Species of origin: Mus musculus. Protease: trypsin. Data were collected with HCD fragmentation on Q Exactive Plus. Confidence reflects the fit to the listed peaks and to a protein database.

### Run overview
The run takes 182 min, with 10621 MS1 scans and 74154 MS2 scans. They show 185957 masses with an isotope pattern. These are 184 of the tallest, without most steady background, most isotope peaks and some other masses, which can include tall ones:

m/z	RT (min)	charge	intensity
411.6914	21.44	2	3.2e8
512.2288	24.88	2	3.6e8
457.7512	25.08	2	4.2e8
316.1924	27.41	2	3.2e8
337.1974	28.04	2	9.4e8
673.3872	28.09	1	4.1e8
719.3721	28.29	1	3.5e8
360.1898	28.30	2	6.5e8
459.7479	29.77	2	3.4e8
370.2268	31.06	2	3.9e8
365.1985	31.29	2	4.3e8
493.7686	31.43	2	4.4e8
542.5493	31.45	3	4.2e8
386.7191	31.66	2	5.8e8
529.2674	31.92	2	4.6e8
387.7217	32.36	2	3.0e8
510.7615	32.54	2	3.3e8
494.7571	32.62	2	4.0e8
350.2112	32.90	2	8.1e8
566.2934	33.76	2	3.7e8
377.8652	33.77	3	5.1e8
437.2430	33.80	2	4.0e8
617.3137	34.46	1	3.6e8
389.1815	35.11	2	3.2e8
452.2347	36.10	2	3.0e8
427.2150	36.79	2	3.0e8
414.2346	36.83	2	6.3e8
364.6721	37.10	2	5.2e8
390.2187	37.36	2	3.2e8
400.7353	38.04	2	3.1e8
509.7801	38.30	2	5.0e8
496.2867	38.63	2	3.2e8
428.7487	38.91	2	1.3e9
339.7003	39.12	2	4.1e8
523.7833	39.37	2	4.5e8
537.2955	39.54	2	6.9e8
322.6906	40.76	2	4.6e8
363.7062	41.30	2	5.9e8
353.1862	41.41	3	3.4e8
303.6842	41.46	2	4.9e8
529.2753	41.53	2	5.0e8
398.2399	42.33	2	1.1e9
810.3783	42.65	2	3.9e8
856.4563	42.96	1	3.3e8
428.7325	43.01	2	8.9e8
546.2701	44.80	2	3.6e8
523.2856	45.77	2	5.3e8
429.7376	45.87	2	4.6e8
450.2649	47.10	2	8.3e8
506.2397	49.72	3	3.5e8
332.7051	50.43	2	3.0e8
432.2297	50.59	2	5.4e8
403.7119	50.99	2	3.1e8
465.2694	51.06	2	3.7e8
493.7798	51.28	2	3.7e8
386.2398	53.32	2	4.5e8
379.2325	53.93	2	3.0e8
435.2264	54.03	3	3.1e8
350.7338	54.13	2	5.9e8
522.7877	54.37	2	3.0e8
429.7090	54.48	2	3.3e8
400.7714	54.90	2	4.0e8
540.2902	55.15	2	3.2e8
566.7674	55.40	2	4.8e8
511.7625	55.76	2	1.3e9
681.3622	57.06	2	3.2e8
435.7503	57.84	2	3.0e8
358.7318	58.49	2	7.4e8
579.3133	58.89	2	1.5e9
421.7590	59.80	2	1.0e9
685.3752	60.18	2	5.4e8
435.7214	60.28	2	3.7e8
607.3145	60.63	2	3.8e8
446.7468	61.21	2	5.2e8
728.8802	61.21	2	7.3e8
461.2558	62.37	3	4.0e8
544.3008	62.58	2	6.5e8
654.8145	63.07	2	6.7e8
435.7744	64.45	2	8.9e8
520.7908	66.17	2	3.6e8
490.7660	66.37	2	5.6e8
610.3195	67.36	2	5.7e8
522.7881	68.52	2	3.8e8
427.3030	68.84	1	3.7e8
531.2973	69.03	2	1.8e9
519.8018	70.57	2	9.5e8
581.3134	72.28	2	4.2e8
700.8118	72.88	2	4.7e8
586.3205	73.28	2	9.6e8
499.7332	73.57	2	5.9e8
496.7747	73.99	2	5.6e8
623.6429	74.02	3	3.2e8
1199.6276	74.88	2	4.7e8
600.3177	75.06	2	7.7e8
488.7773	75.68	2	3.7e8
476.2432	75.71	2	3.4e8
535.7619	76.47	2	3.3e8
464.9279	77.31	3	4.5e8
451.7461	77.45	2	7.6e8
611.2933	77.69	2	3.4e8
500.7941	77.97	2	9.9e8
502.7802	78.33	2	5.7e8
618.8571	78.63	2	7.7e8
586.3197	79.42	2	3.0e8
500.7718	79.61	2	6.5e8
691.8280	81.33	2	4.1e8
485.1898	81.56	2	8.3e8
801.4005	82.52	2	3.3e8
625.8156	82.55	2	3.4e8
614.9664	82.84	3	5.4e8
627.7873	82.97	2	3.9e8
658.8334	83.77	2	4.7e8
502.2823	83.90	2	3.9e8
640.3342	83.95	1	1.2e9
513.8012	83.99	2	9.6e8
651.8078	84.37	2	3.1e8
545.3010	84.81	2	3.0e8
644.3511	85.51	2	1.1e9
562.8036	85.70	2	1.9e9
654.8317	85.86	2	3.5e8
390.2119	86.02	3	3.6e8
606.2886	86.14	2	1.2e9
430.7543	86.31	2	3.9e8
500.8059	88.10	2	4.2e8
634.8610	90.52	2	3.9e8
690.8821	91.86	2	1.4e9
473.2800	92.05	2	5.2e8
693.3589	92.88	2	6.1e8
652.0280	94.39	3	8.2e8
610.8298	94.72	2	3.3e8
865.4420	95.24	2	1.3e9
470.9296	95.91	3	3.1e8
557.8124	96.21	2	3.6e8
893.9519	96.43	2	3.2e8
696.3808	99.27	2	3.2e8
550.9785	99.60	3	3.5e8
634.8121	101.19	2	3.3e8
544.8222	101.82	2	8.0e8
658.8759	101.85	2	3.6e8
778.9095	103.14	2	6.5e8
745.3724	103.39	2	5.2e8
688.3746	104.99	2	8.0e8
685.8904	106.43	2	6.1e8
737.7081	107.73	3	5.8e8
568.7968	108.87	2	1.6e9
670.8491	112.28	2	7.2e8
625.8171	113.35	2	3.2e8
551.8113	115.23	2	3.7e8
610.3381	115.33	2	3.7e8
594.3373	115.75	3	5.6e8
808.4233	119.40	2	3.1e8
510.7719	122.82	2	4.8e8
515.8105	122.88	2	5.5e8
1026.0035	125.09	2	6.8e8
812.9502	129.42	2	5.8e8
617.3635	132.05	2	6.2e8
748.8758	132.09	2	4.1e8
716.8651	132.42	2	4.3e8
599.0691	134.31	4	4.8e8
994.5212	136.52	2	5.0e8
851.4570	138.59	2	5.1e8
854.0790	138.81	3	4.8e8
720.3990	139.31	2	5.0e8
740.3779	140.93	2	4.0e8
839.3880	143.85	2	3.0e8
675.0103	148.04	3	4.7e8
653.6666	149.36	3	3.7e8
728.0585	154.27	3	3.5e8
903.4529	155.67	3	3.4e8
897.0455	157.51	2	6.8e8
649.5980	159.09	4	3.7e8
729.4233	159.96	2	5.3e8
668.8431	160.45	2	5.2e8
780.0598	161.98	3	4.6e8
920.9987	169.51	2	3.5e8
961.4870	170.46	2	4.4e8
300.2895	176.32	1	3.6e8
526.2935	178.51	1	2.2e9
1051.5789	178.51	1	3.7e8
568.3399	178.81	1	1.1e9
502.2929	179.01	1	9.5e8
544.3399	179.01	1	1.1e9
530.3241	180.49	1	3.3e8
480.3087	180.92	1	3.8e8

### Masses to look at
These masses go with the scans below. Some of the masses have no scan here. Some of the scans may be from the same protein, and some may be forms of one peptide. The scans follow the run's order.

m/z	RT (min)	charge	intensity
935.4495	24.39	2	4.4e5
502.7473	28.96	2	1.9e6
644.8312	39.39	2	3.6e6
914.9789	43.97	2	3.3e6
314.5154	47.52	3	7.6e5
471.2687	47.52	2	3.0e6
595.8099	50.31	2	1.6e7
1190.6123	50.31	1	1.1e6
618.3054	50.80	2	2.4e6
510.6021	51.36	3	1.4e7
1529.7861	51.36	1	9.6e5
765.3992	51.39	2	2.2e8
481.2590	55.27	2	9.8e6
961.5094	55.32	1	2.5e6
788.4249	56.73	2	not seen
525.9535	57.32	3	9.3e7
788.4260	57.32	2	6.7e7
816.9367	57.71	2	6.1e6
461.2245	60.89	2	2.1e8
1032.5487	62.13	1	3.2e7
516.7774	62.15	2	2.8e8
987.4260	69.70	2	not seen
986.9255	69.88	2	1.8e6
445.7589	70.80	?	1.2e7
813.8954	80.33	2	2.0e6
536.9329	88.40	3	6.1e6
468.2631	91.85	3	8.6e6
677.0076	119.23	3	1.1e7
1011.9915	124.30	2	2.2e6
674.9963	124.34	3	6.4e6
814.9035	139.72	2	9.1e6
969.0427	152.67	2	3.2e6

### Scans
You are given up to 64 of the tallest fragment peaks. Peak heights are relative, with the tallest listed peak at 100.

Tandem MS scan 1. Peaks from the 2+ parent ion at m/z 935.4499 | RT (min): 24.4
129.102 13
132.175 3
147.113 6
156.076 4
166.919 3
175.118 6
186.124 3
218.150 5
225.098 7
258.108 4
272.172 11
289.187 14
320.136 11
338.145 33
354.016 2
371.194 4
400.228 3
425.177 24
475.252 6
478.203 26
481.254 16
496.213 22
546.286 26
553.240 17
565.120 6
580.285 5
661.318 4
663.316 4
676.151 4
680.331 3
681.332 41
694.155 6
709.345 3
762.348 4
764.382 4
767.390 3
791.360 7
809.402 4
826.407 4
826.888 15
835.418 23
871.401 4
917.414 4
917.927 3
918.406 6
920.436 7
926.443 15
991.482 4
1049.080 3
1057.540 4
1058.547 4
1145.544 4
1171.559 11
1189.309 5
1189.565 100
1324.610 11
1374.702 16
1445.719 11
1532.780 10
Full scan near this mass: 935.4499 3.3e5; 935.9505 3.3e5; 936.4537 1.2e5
Fragment ions: 129.10 is y1-H2O; 147.11 is y1; 186.12 is internal GK; 218.15 is y2; 225.10 is internal HS; 258.11 is internal AGE; 289.19 is y3; 320.14 is b3-H2O; 338.15 is b3; 425.18 is b4; 475.25 is y5; 478.20 is b5-H2O; 496.21 is b5; 546.29 is y6; 553.24 is b6; 661.32 is y7; 663.32 is b7-H2O; 681.33 is b7; 762.35 is y8; 791.36 is b17++; 826.41 is y18-H2O++; 826.89 is b18++; 835.42 is y18++; 920.44 is y10; 926.44 is parent-H2O++; 991.48 is y11; 1171.56 is y13-H2O; 1189.57 is y13; 1324.61 is b14; 1374.70 is y15; 1445.72 is y16; 1532.78 is y17
Suggested sequence: AEHSAGKPTAGTTDAGEAAK
How sure: 99%
From: MAP7 domain-containing protein 2 (Map7d2, A2AG50)

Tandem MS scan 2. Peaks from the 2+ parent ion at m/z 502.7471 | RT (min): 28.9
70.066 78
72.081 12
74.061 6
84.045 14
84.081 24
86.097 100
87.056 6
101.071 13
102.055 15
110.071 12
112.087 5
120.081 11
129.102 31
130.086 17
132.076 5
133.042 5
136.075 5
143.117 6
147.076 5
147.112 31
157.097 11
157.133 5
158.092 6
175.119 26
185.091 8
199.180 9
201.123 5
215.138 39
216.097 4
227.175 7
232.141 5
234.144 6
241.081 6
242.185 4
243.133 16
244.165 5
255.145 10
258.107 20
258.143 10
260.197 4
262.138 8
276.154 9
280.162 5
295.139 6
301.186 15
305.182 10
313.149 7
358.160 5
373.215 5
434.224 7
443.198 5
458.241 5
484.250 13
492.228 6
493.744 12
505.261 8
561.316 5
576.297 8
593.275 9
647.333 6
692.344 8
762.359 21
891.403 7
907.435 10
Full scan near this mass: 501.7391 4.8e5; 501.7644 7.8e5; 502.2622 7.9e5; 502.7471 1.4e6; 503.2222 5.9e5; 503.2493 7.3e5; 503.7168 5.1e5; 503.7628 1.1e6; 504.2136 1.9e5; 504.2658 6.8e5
Fragment ions: 84.05 is imm E-H2O; 84.08 is imm K-NH3; 86.10 is imm L/I; 102.06 is imm E; 129.10 is y1-H2O; 130.09 is y1-NH3; 147.11 is y1; 215.14 is a2; 234.14 is y2; 243.13 is b2; 258.11 is internal DAA; 305.18 is y3; 358.16 is b3; 434.22 is y4; 493.74 is parent-H2O++; 505.26 is y5; 576.30 is y6; 647.33 is y7; 762.36 is y8; 891.40 is y9
Suggested sequence: LEDAAAEASK
How sure: 99%
From: Serine/threonine-protein kinase MRCK beta (Cdc42bpb, Q7TT50)

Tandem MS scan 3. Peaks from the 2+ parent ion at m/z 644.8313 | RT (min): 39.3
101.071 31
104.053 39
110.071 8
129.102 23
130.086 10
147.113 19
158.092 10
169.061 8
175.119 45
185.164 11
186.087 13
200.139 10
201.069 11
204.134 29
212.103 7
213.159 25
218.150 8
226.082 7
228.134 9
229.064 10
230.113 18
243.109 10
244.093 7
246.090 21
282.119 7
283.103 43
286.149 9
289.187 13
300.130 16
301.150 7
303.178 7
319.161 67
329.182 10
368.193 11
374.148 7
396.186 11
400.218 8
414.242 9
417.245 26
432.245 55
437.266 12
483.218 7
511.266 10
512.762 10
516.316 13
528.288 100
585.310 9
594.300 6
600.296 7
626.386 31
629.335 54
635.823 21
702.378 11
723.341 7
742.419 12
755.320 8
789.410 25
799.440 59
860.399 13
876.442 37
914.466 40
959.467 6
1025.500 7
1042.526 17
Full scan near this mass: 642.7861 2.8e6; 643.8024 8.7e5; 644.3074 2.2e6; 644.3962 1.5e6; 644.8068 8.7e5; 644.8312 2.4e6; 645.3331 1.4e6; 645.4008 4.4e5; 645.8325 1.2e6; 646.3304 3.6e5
Fragment ions: 101.07 is a1; 129.10 is y1-H2O; 130.09 is y1-NH3; 147.11 is y1; 158.09 is a2; 169.06 is b2-NH3; 186.09 is b2; 200.14 is y2-H2O; 218.15 is y2; 282.12 is b3-H2O; 283.10 is b3-NH3; 289.19 is y3; 300.13 is b3; 396.19 is b4-NH3; 400.22 is y4-NH3; 417.25 is y4; 483.22 is b5-NH3; 516.32 is y5; 635.82 is parent-H2O++; 702.38 is y7; 789.41 is y8; 876.44 is y9
Suggested sequence: QGNLSSADVQAAK
How sure: 99%
From: Cytochrome b-c1 complex subunit 2, mitochondrial (Uqcrc2, Q9DB77)

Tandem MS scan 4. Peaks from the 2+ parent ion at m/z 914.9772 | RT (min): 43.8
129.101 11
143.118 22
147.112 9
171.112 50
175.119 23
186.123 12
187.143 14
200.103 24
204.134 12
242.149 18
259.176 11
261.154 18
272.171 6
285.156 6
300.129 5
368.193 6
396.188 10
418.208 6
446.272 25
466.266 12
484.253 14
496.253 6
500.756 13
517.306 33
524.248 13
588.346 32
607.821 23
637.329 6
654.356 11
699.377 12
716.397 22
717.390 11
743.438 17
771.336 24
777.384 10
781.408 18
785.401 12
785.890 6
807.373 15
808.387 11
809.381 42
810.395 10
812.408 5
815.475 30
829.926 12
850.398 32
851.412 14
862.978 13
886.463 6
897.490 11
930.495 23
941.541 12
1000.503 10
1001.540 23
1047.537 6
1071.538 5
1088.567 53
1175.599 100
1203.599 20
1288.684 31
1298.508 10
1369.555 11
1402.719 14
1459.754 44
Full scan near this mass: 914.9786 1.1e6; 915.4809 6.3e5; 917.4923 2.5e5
Fragment ions: 129.10 is y1-H2O; 143.12 is a2; 147.11 is y1; 171.11 is b2; 200.10 is internal AQ; 242.15 is b3; 261.15 is y2; 285.16 is internal GNL; 300.13 is internal QGN; 446.27 is y3; 517.31 is y4; 524.25 is b6-NH3; 588.35 is y5; 637.33 is b7-NH3; 654.36 is b7; 699.38 is y6-NH3; 716.40 is y6; 785.40 is y15-H2O++; 785.89 is y15-NH3++; 810.40 is b9-H2O; 815.48 is y7; 829.93 is y16++; 930.50 is y8; 1001.54 is y9; 1071.54 is y10-NH3; 1088.57 is y10; 1175.60 is y11; 1288.68 is y12; 1402.72 is y13; 1459.75 is y14
Suggested sequence: AVAQGNLSSADVQAAK[+57.0215]NK
How sure: 90%
From: Cytochrome b-c1 complex subunit 2, mitochondrial (Uqcrc2, Q9DB77)

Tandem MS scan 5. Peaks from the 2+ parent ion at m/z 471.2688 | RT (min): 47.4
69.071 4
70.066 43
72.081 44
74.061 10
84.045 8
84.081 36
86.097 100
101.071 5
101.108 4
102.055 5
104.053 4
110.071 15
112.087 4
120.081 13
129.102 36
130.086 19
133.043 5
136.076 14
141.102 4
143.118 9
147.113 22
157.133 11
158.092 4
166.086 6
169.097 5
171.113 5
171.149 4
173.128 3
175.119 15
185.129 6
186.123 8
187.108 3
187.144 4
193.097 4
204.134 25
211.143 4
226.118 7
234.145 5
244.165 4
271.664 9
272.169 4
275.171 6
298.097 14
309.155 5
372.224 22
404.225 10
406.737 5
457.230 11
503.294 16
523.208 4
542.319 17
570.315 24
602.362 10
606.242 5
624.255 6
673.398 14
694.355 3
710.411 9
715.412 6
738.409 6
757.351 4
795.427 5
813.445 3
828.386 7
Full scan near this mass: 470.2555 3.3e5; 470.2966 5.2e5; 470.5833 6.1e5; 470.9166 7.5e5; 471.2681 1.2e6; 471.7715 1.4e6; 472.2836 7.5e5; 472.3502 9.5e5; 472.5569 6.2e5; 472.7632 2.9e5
Fragment ions: 70.07 is imm P; 84.08 is imm K-NH3; 86.10 is imm L/I; 101.11 is imm K; 112.09 is imm R-NH3; 129.10 is y1-H2O; 130.09 is y1-NH3; 147.11 is y1; 186.12 is y2-H2O; 187.11 is y2-NH3; 204.13 is y2; 226.12 is internal PAG; 275.17 is y3; 372.22 is y4; 457.23 is b3; 542.32 is a4; 570.32 is b4; 710.41 is a6; 738.41 is b6; 795.43 is b7
Suggested sequence: RNWIPAGK
How sure: 99%
From: Homer protein homolog 3 (Homer3, Q99JP6)
Likely interfering peptide: C[+57.0215]HPQTIAVVQTR (3+, m/z 470.58): 175.12 is y1; 298.10 is b2; 404.23 is y3; 503.29 is y4; 523.21 is b4; 602.36 is y5; 624.26 is b5; 673.40 is y6

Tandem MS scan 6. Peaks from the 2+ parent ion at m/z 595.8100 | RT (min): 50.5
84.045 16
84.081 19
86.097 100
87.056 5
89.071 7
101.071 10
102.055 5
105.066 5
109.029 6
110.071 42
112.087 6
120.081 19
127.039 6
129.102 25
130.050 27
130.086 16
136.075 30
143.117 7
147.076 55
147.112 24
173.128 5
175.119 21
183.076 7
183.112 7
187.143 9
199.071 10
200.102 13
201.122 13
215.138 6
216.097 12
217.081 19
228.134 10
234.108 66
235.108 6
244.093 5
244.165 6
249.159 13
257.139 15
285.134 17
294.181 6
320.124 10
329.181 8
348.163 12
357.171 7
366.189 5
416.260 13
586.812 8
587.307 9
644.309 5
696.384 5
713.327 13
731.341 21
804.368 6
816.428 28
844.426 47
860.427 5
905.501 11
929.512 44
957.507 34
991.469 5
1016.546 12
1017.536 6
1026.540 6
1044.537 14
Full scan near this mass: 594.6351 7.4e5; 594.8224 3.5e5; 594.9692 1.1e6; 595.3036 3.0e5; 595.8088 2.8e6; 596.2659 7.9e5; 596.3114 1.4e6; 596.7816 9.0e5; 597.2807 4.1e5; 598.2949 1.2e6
Fragment ions: 84.05 is imm Q-NH3; 86.10 is imm L/I; 87.06 is imm N; 101.07 is imm Q; 112.09 is imm R-NH3; 130.05 is y1-NH3; 147.08 is y1; 173.13 is internal SL-CO; 183.11 is internal SL-H2O; 201.12 is internal SL; 216.10 is y2-H2O; 217.08 is y2-NH3; 234.11 is y2; 235.11 is y2 13C; 329.18 is y3-H2O; 357.17 is b7-H2O++; 644.31 is b6; 713.33 is b7-H2O; 731.34 is b7; 816.43 is a8; 844.43 is b8; 929.51 is a9; 957.51 is b9; 1016.55 is a10; 1044.54 is b10
Suggested sequence: RGNNTTSLLSQ
How sure: 99%
From: Cytochrome b-c1 complex subunit 2, mitochondrial (Uqcrc2, Q9DB77)

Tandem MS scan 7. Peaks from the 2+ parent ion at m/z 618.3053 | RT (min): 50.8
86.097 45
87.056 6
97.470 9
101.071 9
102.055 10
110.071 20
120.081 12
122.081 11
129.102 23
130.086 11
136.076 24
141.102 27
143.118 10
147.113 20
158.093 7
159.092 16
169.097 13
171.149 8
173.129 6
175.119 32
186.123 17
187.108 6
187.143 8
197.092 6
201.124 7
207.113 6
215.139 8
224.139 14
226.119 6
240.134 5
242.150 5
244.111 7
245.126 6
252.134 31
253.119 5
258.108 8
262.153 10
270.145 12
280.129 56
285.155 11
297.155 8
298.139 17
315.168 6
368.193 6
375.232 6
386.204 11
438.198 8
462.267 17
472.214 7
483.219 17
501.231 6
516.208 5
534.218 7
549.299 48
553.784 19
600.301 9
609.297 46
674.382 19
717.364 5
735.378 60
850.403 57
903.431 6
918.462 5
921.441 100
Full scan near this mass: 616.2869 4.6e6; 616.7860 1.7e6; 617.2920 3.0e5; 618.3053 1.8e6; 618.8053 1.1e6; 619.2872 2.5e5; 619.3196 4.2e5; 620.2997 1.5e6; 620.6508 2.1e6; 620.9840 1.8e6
Fragment ions: 86.10 is imm L/I; 102.06 is a1; 158.09 is y1-NH3; 159.09 is imm W; 173.13 is internal SL-CO; 175.12 is y1; 201.12 is internal SL; 245.13 is y2-NH3; 262.15 is y2; 297.16 is b2-H2O; 298.14 is b2-NH3; 315.17 is b2; 368.19 is y6++; 375.23 is y3; 386.20 is b3; 462.27 is y4; 483.22 is b4-H2O; 501.23 is b4; 549.30 is y5; 553.78 is y9++; 609.30 is parent-H2O++; 717.36 is y6-H2O; 735.38 is y6; 850.40 is y7; 903.43 is y8-H2O; 921.44 is y8
Suggested sequence: EK[+57.0215]ADWSSLSR
How sure: 45%
Could also be: [+57.0215]-EKADWSSLSR [30%]
Positional isomers that this scan does not fully resolve.
From: Cytochrome c oxidase subunit 4 isoform 1, mitochondrial (Cox4i1, P19783), if the peptide is right

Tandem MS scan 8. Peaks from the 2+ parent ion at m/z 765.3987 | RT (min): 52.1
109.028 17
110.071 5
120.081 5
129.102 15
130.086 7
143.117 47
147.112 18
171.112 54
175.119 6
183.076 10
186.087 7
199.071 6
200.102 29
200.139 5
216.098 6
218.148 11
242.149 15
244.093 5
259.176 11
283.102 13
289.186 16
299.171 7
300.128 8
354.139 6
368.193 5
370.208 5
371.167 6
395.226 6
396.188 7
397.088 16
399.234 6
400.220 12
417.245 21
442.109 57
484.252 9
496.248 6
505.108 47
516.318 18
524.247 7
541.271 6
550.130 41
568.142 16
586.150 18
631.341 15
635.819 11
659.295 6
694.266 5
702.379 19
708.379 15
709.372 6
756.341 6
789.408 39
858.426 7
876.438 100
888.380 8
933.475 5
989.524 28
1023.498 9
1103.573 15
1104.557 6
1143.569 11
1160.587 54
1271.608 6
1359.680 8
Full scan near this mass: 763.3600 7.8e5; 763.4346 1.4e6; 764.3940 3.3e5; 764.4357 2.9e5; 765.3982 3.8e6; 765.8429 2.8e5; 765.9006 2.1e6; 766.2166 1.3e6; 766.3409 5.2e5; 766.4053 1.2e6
Relative to scan 3, the neutral mass is about 241.13 Da heavier. Recurring here: scan 3's y1, y2, y3, y4, y5, y7, y8 and y9. Shifted by that mass: scan 3's b3 to 541.27 (b6 here).
Fragment ions: 129.10 is y1-H2O; 130.09 is y1-NH3; 143.12 is a2; 147.11 is y1; 171.11 is b2; 186.09 is internal QG; 200.10 is internal AQ; 200.14 is y2-H2O; 218.15 is y2; 242.15 is b3; 289.19 is y3; 299.17 is internal VAQ; 300.13 is internal QGN; 370.21 is b4; 371.17 is internal AQGN; 399.23 is y4-H2O; 400.22 is y4-NH3; 417.25 is y4; 516.32 is y5; 524.25 is b6-NH3; 541.27 is b6; 631.34 is y6; 635.82 is y13-H2O++; 702.38 is y7; 789.41 is y8; 858.43 is y9-H2O; 876.44 is y9; 989.52 is y10; 1103.57 is y11; 1143.57 is y12-NH3; 1160.59 is y12; 1271.61 is y13-NH3; 1359.68 is y14
Suggested sequence: AVAQGNLSSADVQAAK
How sure: 99%
From: Cytochrome b-c1 complex subunit 2, mitochondrial (Uqcrc2, Q9DB77)

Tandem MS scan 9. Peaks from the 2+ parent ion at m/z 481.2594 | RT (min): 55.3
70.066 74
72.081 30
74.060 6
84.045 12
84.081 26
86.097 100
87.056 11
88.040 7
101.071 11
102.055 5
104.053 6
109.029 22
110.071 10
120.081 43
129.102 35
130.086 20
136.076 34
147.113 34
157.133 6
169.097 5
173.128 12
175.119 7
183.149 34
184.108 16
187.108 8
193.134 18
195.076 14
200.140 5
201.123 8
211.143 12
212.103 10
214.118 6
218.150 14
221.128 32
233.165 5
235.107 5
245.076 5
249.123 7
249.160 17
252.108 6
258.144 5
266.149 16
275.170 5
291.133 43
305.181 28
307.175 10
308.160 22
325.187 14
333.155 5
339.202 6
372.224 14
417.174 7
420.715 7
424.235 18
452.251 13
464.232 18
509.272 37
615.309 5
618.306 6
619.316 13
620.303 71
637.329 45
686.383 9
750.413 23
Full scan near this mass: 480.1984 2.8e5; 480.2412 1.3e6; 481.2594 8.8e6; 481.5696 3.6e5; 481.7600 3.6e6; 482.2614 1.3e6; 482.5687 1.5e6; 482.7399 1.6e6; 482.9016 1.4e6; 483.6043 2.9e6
Fragment ions: 70.07 is imm P; 84.05 is imm Q-NH3; 84.08 is imm K-NH3; 86.10 is imm L/I; 87.06 is a1; 101.07 is imm Q; 120.08 is imm F; 129.10 is y1-H2O; 130.09 is y1-NH3; 147.11 is y1; 183.15 is internal PI-CO; 184.11 is a2; 195.08 is b2-NH3; 200.14 is y2-H2O; 201.12 is y2-NH3; 211.14 is internal PI; 212.10 is b2; 218.15 is y2; 235.11 is internal FS; 305.18 is y3; 307.18 is b3-H2O; 308.16 is b3-NH3; 325.19 is b3; 333.16 is internal QGF; 339.20 is internal PIQ; 424.24 is y8++; 452.25 is y4; 509.27 is y5; 619.32 is y6-H2O; 620.30 is y6-NH3; 637.33 is y6; 750.41 is y7
Suggested sequence: NPIQGFSAK
How sure: 99%
From: Cytochrome c oxidase subunit 4 isoform 1, mitochondrial (Cox4i1, P19783)

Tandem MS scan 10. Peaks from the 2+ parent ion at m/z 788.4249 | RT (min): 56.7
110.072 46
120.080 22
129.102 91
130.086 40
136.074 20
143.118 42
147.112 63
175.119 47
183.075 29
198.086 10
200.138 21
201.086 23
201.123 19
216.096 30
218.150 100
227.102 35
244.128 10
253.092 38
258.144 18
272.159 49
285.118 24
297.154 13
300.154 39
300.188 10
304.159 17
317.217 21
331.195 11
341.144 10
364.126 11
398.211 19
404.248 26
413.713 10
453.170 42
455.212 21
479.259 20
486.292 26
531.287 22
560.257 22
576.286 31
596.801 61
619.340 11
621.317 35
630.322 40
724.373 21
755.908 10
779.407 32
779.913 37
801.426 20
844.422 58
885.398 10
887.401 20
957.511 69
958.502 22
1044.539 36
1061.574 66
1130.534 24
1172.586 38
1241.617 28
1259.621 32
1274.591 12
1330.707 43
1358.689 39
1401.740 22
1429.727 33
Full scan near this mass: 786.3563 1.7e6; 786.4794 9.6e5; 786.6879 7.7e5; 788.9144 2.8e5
Against scan 6, this peptide measures about 385.23 Da heavier. The peaks in common include scan 6's b8, b9 and b10. Moved by the same mass: scan 6's y2 to 619.34 (y6 here).
Fragment ions: 129.10 is y1-H2O; 130.09 is y1-NH3; 147.11 is y1; 198.09 is internal NT-H2O; 200.14 is y2-H2O; 201.12 is y2-NH3; 216.10 is internal NT; 218.15 is y2; 258.14 is internal SVA; 300.19 is y3-NH3; 317.22 is y3; 404.25 is y4; 413.71 is b8-H2O++; 479.26 is b9++; 619.34 is y6; 621.32 is b12-H2O++; 630.32 is b12++; 779.41 is parent-H2O++; 779.91 is parent-NH3++; 844.42 is b8; 957.51 is b9; 1044.54 is b10; 1172.59 is b11; 1241.62 is b12-H2O; 1259.62 is b12; 1330.71 is a13; 1358.69 is b13; 1401.74 is y14-H2O; 1429.73 is b14
Suggested sequence: RGNNTTSLLSQSVAK
How sure: 99%
From: Cytochrome b-c1 complex subunit 2, mitochondrial (Uqcrc2, Q9DB77)

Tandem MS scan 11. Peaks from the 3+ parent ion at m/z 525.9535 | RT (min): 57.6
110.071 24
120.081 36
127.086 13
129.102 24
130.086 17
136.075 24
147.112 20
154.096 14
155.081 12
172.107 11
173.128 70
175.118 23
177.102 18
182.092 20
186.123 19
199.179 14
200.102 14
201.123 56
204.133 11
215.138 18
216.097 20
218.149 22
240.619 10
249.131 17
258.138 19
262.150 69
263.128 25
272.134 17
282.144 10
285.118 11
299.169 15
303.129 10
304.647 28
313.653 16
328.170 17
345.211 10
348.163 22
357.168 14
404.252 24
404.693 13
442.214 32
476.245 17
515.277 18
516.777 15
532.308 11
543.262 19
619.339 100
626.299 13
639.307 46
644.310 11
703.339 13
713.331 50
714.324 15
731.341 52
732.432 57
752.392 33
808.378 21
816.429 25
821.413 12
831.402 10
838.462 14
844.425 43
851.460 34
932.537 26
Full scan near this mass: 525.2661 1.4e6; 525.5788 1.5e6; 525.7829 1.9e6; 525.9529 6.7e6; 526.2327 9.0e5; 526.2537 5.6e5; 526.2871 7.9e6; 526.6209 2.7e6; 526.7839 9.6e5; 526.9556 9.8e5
The same neutral mass as scan 10, at another charge. Shared peaks include scan 10's b8, y1, y2, y4 and y6.
Fragment ions: 129.10 is y1-H2O; 130.09 is y1-NH3; 147.11 is y1; 201.12 is y2-NH3; 216.10 is internal NT; 218.15 is y2; 263.13 is b5-H2O++; 272.13 is b5++; 285.12 is internal SQS-H2O; 303.13 is internal SQS; 313.65 is b6-H2O++; 328.17 is b3; 357.17 is b7-H2O++; 404.25 is y4; 442.21 is b4; 515.28 is y5-NH3; 532.31 is y5; 543.26 is b5; 619.34 is y6; 626.30 is b6-H2O; 644.31 is b6; 713.33 is b7-H2O; 731.34 is b7; 816.43 is a8; 844.43 is b8; 932.54 is y9
Suggested sequence: RGNNTTSLLSQSVAK
How sure: 99%
From: Cytochrome b-c1 complex subunit 2, mitochondrial (Uqcrc2, Q9DB77)

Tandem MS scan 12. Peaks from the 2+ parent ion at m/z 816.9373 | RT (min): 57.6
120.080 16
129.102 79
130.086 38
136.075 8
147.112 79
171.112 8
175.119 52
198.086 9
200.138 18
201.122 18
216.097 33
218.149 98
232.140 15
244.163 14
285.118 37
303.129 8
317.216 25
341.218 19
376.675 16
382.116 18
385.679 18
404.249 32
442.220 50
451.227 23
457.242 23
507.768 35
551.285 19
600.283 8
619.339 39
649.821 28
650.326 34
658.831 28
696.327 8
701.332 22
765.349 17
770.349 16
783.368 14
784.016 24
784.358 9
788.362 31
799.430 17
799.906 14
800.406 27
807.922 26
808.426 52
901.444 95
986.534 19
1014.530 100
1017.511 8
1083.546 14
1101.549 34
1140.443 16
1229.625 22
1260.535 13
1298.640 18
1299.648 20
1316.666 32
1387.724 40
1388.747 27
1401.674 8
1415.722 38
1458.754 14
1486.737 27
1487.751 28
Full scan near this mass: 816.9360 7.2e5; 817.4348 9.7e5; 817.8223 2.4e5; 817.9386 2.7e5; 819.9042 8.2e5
Fragment ions: -
Suggested sequence: not identified

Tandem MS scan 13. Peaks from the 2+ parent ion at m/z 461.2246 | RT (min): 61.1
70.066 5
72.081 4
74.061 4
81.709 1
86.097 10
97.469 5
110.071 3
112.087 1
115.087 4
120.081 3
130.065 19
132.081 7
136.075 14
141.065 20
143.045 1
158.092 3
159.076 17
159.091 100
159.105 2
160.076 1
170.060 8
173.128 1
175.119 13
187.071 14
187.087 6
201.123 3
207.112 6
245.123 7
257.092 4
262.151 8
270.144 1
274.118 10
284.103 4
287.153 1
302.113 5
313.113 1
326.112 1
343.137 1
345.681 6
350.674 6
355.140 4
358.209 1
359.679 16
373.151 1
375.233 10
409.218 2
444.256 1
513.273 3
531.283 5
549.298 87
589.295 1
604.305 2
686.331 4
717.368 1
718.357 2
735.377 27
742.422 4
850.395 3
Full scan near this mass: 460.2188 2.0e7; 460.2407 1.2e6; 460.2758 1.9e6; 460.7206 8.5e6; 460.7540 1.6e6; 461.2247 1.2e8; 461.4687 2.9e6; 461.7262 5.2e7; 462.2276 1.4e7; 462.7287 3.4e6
Fragment ions: 86.10 is imm L/I; 112.09 is imm R-NH3; 158.09 is y1-NH3; 159.08 is a2; 159.09 is imm W; 173.13 is internal SL-CO; 175.12 is y1; 187.07 is b2; 201.12 is internal SL; 245.12 is y2-NH3; 262.15 is y2; 274.12 is internal WS; 302.11 is internal DW; 355.14 is b3-H2O; 358.21 is y3-NH3; 359.68 is y6-NH3++; 373.15 is b3; 375.23 is y3; 444.26 is y4-H2O; 531.28 is y5-H2O; 549.30 is y5; 717.37 is y6-H2O; 718.36 is y6-NH3; 735.38 is y6; 850.40 is y7
Suggested sequence: ADWSSLSR
How sure: 99%
From: Cytochrome c oxidase subunit 4 isoform 1, mitochondrial (Cox4i1, P19783)

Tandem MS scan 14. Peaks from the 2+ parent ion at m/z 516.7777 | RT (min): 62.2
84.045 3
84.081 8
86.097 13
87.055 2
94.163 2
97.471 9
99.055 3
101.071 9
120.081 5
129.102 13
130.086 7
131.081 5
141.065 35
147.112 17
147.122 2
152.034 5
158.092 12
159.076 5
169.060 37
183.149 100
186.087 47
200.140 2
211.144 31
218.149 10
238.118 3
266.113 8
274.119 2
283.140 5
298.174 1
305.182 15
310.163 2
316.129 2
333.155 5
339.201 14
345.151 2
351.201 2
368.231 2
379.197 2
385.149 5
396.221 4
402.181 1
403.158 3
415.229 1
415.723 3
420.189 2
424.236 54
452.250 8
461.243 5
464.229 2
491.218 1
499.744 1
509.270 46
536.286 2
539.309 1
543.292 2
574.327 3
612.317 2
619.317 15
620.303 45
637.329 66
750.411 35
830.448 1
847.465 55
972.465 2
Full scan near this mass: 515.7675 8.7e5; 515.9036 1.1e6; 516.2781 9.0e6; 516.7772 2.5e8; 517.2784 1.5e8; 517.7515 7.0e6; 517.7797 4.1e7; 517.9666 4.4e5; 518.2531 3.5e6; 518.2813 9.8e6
Against scan 9, the neutral mass is about 71.04 Da heavier. The peaks in common include scan 9's y1, y2, y3, y4, y5, y6, y7 and y8++. Moved by the same mass: scan 9's b2 to 283.14 (b3 here), b3 to 396.22 (b4 here).
Fragment ions: 84.05 is imm Q-NH3; 84.08 is imm K-NH3; 86.10 is imm L/I; 87.06 is imm N; 101.07 is imm Q; 120.08 is imm F; 129.10 is y1-H2O; 130.09 is y1-NH3; 131.08 is internal SA-CO; 141.07 is internal SA-H2O; 147.11 is y1; 158.09 is a2; 159.08 is internal SA; 169.06 is b2-NH3; 183.15 is internal PI-CO; 186.09 is b2; 200.14 is y2-H2O; 211.14 is internal PI; 218.15 is y2; 266.11 is b3-NH3; 283.14 is b3; 305.18 is y3; 310.16 is y6-H2O++; 333.16 is internal QGF; 339.20 is internal PIQ; 368.23 is a4; 379.20 is b4-NH3; 396.22 is b4; 415.23 is y8-H2O++; 415.72 is y8-NH3++; 420.19 is internal QGFS; 424.24 is y8++; 452.25 is y4; 509.27 is y5; 543.29 is internal PIQGF; 619.32 is y6-H2O; 620.30 is y6-NH3; 637.33 is y6; 750.41 is y7; 847.47 is y8
Suggested sequence: ANPIQGFSAK
How sure: 99%
From: Cytochrome c oxidase subunit 4 isoform 1, mitochondrial (Cox4i1, P19783)

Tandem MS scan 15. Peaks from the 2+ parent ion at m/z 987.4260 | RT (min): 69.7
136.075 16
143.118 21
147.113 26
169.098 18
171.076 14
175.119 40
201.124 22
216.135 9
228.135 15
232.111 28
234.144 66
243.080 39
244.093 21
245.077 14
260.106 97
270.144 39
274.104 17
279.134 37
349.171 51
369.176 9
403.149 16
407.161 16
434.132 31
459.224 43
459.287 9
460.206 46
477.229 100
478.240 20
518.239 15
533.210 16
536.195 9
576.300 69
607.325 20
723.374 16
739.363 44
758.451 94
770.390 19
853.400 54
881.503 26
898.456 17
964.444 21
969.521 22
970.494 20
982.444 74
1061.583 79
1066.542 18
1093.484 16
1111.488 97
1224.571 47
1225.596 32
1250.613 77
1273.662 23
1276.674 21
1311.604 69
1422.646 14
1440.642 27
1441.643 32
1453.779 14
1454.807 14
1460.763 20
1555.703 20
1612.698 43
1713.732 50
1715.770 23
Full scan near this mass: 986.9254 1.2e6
Fragment ions: 136.08 is imm Y; 147.11 is y1; 201.12 is internal SL; 216.14 is y2-H2O; 228.14 is internal VQ; 232.11 is a2; 234.14 is y2; 244.09 is internal EN; 245.08 is internal N[+0.9840]E; 260.11 is b2; 274.10 is internal TGN[+0.9840]; 349.17 is y3; 434.13 is internal C[+57.0215]TGN[+0.9840]; 459.22 is y4-H2O; 460.21 is y4-NH3; 477.23 is y4; 533.21 is b5; 536.20 is internal EENY; 576.30 is y5; 739.36 is y6; 853.40 is y7; 964.44 is y8-H2O; 982.44 is y8; 1093.48 is y9-H2O; 1111.49 is y9; 1224.57 is y10; 1311.60 is y11; 1422.65 is y12-H2O; 1440.64 is y12; 1441.64 is y12 13C; 1612.70 is y14; 1713.73 is y15
Suggested sequence: VC[+57.0215]TGN[+0.9840]ESLEENYVQDSK selected as M+1
How sure: 90%
From: Metabotropic glutamate receptor 1 (Grm1, P97772)

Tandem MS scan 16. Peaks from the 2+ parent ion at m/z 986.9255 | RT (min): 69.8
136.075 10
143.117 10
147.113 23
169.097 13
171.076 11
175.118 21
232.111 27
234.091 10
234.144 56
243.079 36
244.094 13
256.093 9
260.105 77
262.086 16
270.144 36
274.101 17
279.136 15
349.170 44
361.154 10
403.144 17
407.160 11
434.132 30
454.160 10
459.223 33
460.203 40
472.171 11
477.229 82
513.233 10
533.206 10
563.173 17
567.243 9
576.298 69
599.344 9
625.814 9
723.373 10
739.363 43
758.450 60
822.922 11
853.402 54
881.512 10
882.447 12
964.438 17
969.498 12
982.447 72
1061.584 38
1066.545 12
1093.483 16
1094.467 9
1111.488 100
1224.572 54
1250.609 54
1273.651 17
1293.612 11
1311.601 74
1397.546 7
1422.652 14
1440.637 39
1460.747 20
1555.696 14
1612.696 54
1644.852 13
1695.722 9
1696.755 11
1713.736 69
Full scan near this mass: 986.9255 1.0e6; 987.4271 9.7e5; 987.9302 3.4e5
Fragment ions: 136.08 is imm Y; 147.11 is y1; 232.11 is a2; 234.09 is internal C[+57.0215]T-CO; 234.14 is y2; 244.09 is internal EN; 256.09 is internal TGN[+0.9840]-H2O; 260.11 is b2; 262.09 is internal C[+57.0215]T; 274.10 is internal TGN[+0.9840]; 349.17 is y3; 361.15 is b3; 403.14 is internal TGN[+0.9840]E; 434.13 is internal C[+57.0215]TGN[+0.9840]; 459.22 is y4-H2O; 460.20 is y4-NH3; 477.23 is y4; 533.21 is b5; 576.30 is y5; 739.36 is y6; 853.40 is y7; 964.44 is y8-H2O; 982.45 is y8; 1093.48 is y9-H2O; 1094.47 is y9-NH3; 1111.49 is y9; 1224.57 is y10; 1311.60 is y11; 1397.55 is b12; 1440.64 is y12; 1612.70 is y14; 1695.72 is y15-H2O; 1713.74 is y15
Suggested sequence: VC[+57.0215]TGN[+0.9840]ESLEENYVQDSK
How sure: 98%
From: Metabotropic glutamate receptor 1 (Grm1, P97772)

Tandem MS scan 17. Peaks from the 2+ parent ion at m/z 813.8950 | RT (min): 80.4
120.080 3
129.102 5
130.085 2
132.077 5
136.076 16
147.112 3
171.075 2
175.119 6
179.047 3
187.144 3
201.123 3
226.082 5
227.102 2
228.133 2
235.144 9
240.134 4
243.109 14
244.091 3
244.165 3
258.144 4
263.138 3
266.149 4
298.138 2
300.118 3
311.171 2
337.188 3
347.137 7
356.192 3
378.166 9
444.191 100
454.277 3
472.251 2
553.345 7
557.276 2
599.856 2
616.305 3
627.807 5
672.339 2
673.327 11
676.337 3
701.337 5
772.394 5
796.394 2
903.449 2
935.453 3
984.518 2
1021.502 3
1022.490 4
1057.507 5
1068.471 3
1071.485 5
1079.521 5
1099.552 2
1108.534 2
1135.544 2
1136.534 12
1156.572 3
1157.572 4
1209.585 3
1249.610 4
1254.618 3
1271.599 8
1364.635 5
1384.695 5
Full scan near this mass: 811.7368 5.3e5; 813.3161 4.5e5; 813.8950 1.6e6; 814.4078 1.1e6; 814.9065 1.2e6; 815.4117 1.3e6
Fragment ions: 129.10 is y1-H2O; 130.09 is y1-NH3; 147.11 is y1; 226.08 is b2-NH3; 243.11 is b2; 356.19 is b3; 454.28 is y4; 701.34 is y6; 1057.51 is y9; 1156.57 is y10; 1157.57 is y10 13C; 1271.60 is y11; 1384.70 is y12
Suggested sequence: NQIDVNEISC[+57.0215]HLGK
How sure: 90%
From: AarF domain-containing protein kinase 1 (Adck1, Q9D0L4)

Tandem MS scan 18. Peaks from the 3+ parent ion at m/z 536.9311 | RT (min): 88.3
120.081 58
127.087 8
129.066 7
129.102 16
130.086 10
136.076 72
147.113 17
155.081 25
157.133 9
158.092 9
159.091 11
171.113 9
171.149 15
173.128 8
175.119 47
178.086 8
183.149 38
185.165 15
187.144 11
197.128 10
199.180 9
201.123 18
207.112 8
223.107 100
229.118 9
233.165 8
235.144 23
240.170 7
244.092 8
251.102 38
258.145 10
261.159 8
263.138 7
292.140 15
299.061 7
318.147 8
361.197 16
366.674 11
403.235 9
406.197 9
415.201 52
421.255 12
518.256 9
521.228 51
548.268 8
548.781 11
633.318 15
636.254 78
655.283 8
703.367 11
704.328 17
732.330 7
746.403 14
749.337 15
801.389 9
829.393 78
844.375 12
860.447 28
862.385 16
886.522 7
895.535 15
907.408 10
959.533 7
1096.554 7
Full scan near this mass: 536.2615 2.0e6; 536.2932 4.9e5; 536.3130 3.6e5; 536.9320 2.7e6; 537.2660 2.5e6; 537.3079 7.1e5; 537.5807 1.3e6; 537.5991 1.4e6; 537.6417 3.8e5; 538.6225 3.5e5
Fragment ions: 120.08 is imm F; 127.09 is internal GP-CO; 136.08 is imm Y; 155.08 is internal GP; 158.09 is y1-NH3; 175.12 is y1; 223.11 is a2; 235.14 is internal YV-CO; 251.10 is b2; 263.14 is internal YV; 292.14 is internal PH[+57.0215]; 318.15 is internal YGP; 366.67 is y5++; 406.20 is y6-H2O++; 415.20 is y6++; 548.78 is y9++; 655.28 is internal PH[+57.0215]TFD; 829.39 is y6; 1096.55 is y9
Suggested sequence: SYVYGPIPH[+57.0215]TFDR
How sure: 35%
From: Cytochrome c oxidase subunit 4 isoform 1, mitochondrial (Cox4i1, P19783), if the peptide is right

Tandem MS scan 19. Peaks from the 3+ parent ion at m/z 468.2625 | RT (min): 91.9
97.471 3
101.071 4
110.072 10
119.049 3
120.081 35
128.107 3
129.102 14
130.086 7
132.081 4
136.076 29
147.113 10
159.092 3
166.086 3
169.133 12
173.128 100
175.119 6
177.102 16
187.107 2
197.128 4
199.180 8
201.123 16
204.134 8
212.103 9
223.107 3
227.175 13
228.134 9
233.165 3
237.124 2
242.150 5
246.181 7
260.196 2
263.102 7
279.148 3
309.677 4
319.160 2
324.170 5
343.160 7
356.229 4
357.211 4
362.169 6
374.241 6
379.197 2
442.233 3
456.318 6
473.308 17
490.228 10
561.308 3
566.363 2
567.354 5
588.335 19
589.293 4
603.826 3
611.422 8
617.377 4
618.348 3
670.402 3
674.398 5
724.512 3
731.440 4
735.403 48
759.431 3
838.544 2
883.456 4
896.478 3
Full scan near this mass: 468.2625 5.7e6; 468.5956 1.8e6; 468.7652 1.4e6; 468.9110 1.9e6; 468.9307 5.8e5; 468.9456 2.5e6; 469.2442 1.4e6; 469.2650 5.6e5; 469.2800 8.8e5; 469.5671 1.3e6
Fragment ions: 110.07 is imm H; 129.10 is y1-H2O; 130.09 is y1-NH3; 147.11 is y1; 169.13 is a2; 187.11 is y2-NH3; 197.13 is b2; 204.13 is y2; 319.16 is y3; 603.83 is y12++; 759.43 is y7; 896.48 is y8
Suggested sequence: PVGGPVHLDVLDGK
How sure: 70%
From: MAP7 domain-containing protein 2 (Map7d2, A2AG50), if the peptide is right

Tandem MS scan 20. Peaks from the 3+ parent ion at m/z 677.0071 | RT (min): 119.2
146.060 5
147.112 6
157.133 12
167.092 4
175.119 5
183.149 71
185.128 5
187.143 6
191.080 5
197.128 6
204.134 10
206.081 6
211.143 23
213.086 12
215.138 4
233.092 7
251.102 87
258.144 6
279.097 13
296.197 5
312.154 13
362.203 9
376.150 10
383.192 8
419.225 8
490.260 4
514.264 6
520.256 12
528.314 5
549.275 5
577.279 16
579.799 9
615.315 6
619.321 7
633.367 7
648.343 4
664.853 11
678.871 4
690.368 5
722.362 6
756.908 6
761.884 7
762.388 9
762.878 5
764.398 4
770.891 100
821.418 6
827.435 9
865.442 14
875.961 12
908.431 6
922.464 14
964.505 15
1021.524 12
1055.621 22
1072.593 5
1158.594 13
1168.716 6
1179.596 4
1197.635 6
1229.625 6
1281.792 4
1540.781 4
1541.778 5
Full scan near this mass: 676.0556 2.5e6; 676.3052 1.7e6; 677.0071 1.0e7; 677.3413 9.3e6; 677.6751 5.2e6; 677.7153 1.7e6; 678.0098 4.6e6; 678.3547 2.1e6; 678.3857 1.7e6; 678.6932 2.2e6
Fragment ions: -
Suggested sequence: none found

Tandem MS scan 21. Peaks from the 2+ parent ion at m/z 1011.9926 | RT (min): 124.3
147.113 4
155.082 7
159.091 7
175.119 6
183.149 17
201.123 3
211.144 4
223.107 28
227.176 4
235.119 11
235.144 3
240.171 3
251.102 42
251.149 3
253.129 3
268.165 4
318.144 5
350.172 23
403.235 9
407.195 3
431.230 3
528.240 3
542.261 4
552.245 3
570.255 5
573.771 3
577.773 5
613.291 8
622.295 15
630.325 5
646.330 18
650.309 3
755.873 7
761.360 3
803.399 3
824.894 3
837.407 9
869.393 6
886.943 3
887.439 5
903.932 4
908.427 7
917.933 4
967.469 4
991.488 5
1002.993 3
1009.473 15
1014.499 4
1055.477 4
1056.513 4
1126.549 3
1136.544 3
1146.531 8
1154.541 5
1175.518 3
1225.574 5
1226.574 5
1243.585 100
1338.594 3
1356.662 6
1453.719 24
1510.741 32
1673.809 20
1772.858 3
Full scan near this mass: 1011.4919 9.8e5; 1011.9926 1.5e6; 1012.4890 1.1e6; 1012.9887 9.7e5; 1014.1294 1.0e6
Fragment ions: 155.08 is internal GP; 159.09 is imm W; 183.15 is internal PI-CO; 211.14 is internal PI; 223.11 is a2; 235.12 is internal PH; 251.10 is b2; 268.17 is internal GPI; 318.14 is internal YGP; 350.17 is b3; 431.23 is internal YGPI; 542.26 is a5; 552.25 is b5-H2O; 570.26 is b5; 573.77 is y9++; 613.29 is y10-H2O++; 622.30 is y10++; 646.33 is y5; 755.87 is y13++; 761.36 is y6; 824.89 is b14++; 837.41 is y14++; 886.94 is y15++; 887.44 is y15++ 13C; 908.43 is y7; 917.93 is b15++; 967.47 is b16++; 1002.99 is parent-H2O++; 1009.47 is y8; 1014.50 is b9; 1146.53 is y9; 1225.57 is y10-H2O; 1226.57 is y10-NH3; 1243.59 is y10; 1356.66 is y11; 1453.72 is y12; 1510.74 is y13; 1673.81 is y14; 1772.86 is y15
Suggested sequence: SYVYGPIPHTFDRDWVA
How sure: 99%
From: Cytochrome c oxidase subunit 4 isoform 1, mitochondrial (Cox4i1, P19783)

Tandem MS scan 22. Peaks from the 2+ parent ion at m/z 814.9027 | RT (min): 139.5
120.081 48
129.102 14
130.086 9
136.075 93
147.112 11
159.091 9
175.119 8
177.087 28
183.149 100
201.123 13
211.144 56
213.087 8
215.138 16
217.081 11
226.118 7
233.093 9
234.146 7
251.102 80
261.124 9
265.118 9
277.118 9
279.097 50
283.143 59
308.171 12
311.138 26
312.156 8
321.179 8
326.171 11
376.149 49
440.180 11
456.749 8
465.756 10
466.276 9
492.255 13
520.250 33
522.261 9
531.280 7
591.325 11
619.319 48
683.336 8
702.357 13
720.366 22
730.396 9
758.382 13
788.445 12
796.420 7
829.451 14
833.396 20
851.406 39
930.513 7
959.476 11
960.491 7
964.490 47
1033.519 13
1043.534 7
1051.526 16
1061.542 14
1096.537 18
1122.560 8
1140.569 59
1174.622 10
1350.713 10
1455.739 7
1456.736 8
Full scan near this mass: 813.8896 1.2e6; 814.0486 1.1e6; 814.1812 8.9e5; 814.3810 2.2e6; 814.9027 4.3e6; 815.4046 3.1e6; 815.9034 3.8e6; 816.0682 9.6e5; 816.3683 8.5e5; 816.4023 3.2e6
Fragment ions: 136.08 is imm Y; 177.09 is y2; 251.10 is a2; 279.10 is b2; 308.17 is internal VAH; 312.16 is internal PDV; 326.17 is internal LPD; 376.15 is b3; 520.25 is internal PDVAH; 522.26 is y5; 619.32 is internal PDVAHV; 758.38 is y7; 1043.53 is y10; 1122.56 is y11-H2O; 1140.57 is y11; 1350.71 is y13
Suggested sequence: DYPLPDVAHVTMLSA
How sure: 99%
From: Cytochrome c oxidase subunit 4 isoform 1, mitochondrial (Cox4i1, P19783)

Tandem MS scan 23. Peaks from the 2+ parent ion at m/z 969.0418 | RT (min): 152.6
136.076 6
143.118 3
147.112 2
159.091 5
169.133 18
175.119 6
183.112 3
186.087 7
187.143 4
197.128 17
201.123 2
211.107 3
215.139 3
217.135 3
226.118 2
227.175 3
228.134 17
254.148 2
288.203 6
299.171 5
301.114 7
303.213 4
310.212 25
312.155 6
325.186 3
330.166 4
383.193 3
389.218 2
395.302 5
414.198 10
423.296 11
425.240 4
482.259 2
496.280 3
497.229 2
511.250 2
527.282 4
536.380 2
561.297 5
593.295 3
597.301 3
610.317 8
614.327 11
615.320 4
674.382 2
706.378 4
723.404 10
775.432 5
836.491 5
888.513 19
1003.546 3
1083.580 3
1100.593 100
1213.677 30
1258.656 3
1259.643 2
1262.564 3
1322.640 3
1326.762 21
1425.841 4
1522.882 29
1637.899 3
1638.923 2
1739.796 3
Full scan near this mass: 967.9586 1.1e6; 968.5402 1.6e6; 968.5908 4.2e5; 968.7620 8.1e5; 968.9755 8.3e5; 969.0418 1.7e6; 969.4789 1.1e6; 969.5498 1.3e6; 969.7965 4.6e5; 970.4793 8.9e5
Fragment ions: 169.13 is internal PV-CO; 175.12 is y1; 186.09 is internal NA; 187.14 is internal IT-CO; 197.13 is internal PV; 211.11 is b2-NH3; 215.14 is internal IT; 227.18 is internal LL; 228.13 is b2; 288.20 is y2; 299.17 is b3; 301.11 is internal NAD; 310.21 is internal PVL; 312.16 is internal DPV; 330.17 is internal N[+0.9840]IT; 383.19 is internal ADPV; 414.20 is b4; 423.30 is internal PVLL; 425.24 is internal DPVL; 511.25 is b5; 561.30 is y5; 593.30 is b6-NH3; 610.32 is b6; 674.38 is y6; 706.38 is b7-NH3; 723.40 is b7; 775.43 is y7; 836.49 is b8; 888.51 is y8; 1003.55 is y9; 1100.59 is y10; 1213.68 is y11; 1326.76 is y12; 1425.84 is y13; 1522.88 is y14; 1637.90 is y15
Suggested sequence: INADPVLLPN[+0.9840]ITLGSEIR selected as M+1
How sure: 90%
From: Metabotropic glutamate receptor 1 (Grm1, P97772)

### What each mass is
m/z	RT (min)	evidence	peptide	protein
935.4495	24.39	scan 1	AEHSAGKPTAGTTDAGEAAK	Map7d2
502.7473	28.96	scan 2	LEDAAAEASK	Cdc42bpb
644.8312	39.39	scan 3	QGNLSSADVQAAK	Uqcrc2
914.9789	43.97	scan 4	AVAQGNLSSADVQAAK[+57.0215]NK	Uqcrc2
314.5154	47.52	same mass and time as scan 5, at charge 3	RNWIPAGK	Homer3
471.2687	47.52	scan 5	RNWIPAGK	Homer3
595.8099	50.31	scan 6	RGNNTTSLLSQ	Uqcrc2
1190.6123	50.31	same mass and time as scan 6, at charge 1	RGNNTTSLLSQ	Uqcrc2
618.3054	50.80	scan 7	EK[+57.0215]ADWSSLSR (only a guess)	Cox4i1, if the peptide is right
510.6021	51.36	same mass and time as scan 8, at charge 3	AVAQGNLSSADVQAAK	Uqcrc2
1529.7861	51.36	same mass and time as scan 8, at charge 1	AVAQGNLSSADVQAAK	Uqcrc2
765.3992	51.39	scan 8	AVAQGNLSSADVQAAK	Uqcrc2
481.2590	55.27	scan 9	NPIQGFSAK	Cox4i1
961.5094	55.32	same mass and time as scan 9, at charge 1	NPIQGFSAK	Cox4i1
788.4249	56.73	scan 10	RGNNTTSLLSQSVAK	Uqcrc2
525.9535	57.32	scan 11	RGNNTTSLLSQSVAK	Uqcrc2
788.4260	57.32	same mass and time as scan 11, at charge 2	RGNNTTSLLSQSVAK	Uqcrc2
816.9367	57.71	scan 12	unassigned	-
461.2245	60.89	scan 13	ADWSSLSR	Cox4i1
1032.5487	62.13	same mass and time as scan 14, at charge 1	ANPIQGFSAK	Cox4i1
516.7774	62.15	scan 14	ANPIQGFSAK	Cox4i1
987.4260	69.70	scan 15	VC[+57.0215]TGN[+0.9840]ESLEENYVQDSK selected as M+1	Grm1
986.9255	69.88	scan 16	VC[+57.0215]TGN[+0.9840]ESLEENYVQDSK	Grm1
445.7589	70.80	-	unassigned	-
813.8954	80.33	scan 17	NQIDVNEISC[+57.0215]HLGK	Adck1
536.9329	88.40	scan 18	SYVYGPIPH[+57.0215]TFDR (only a guess)	Cox4i1, if the peptide is right
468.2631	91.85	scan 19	PVGGPVHLDVLDGK (uncertain)	Map7d2, if the peptide is right
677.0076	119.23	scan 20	unassigned	-
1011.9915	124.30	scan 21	SYVYGPIPHTFDRDWVA	Cox4i1
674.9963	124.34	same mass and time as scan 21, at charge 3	SYVYGPIPHTFDRDWVA	Cox4i1
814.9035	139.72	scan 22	DYPLPDVAHVTMLSA	Cox4i1
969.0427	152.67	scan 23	INADPVLLPN[+0.9840]ITLGSEIR selected as M+1	Grm1

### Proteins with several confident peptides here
- Scans 3, 4, 6, 8, 10 and 11: 5 peptides of Cytochrome b-c1 complex subunit 2, mitochondrial (Uqcrc2, Q9DB77). These scans cover residues 301-315 and 360-377 of its 453 residues.
- Scans 9, 13, 14, 21 and 22: 5 peptides of Cytochrome c oxidase subunit 4 isoform 1, mitochondrial (Cox4i1, P19783). These scans cover residues 43-57, 68-75, 123-139 and 150-159 of its 169 residues. Scans 7 and 18 may belong here too.
- Scans 15, 16 and 23: 2 peptides of Metabotropic glutamate receptor 1 (Grm1, P97772). These scans cover residues 89-106 and 393-409 of its 1199 residues.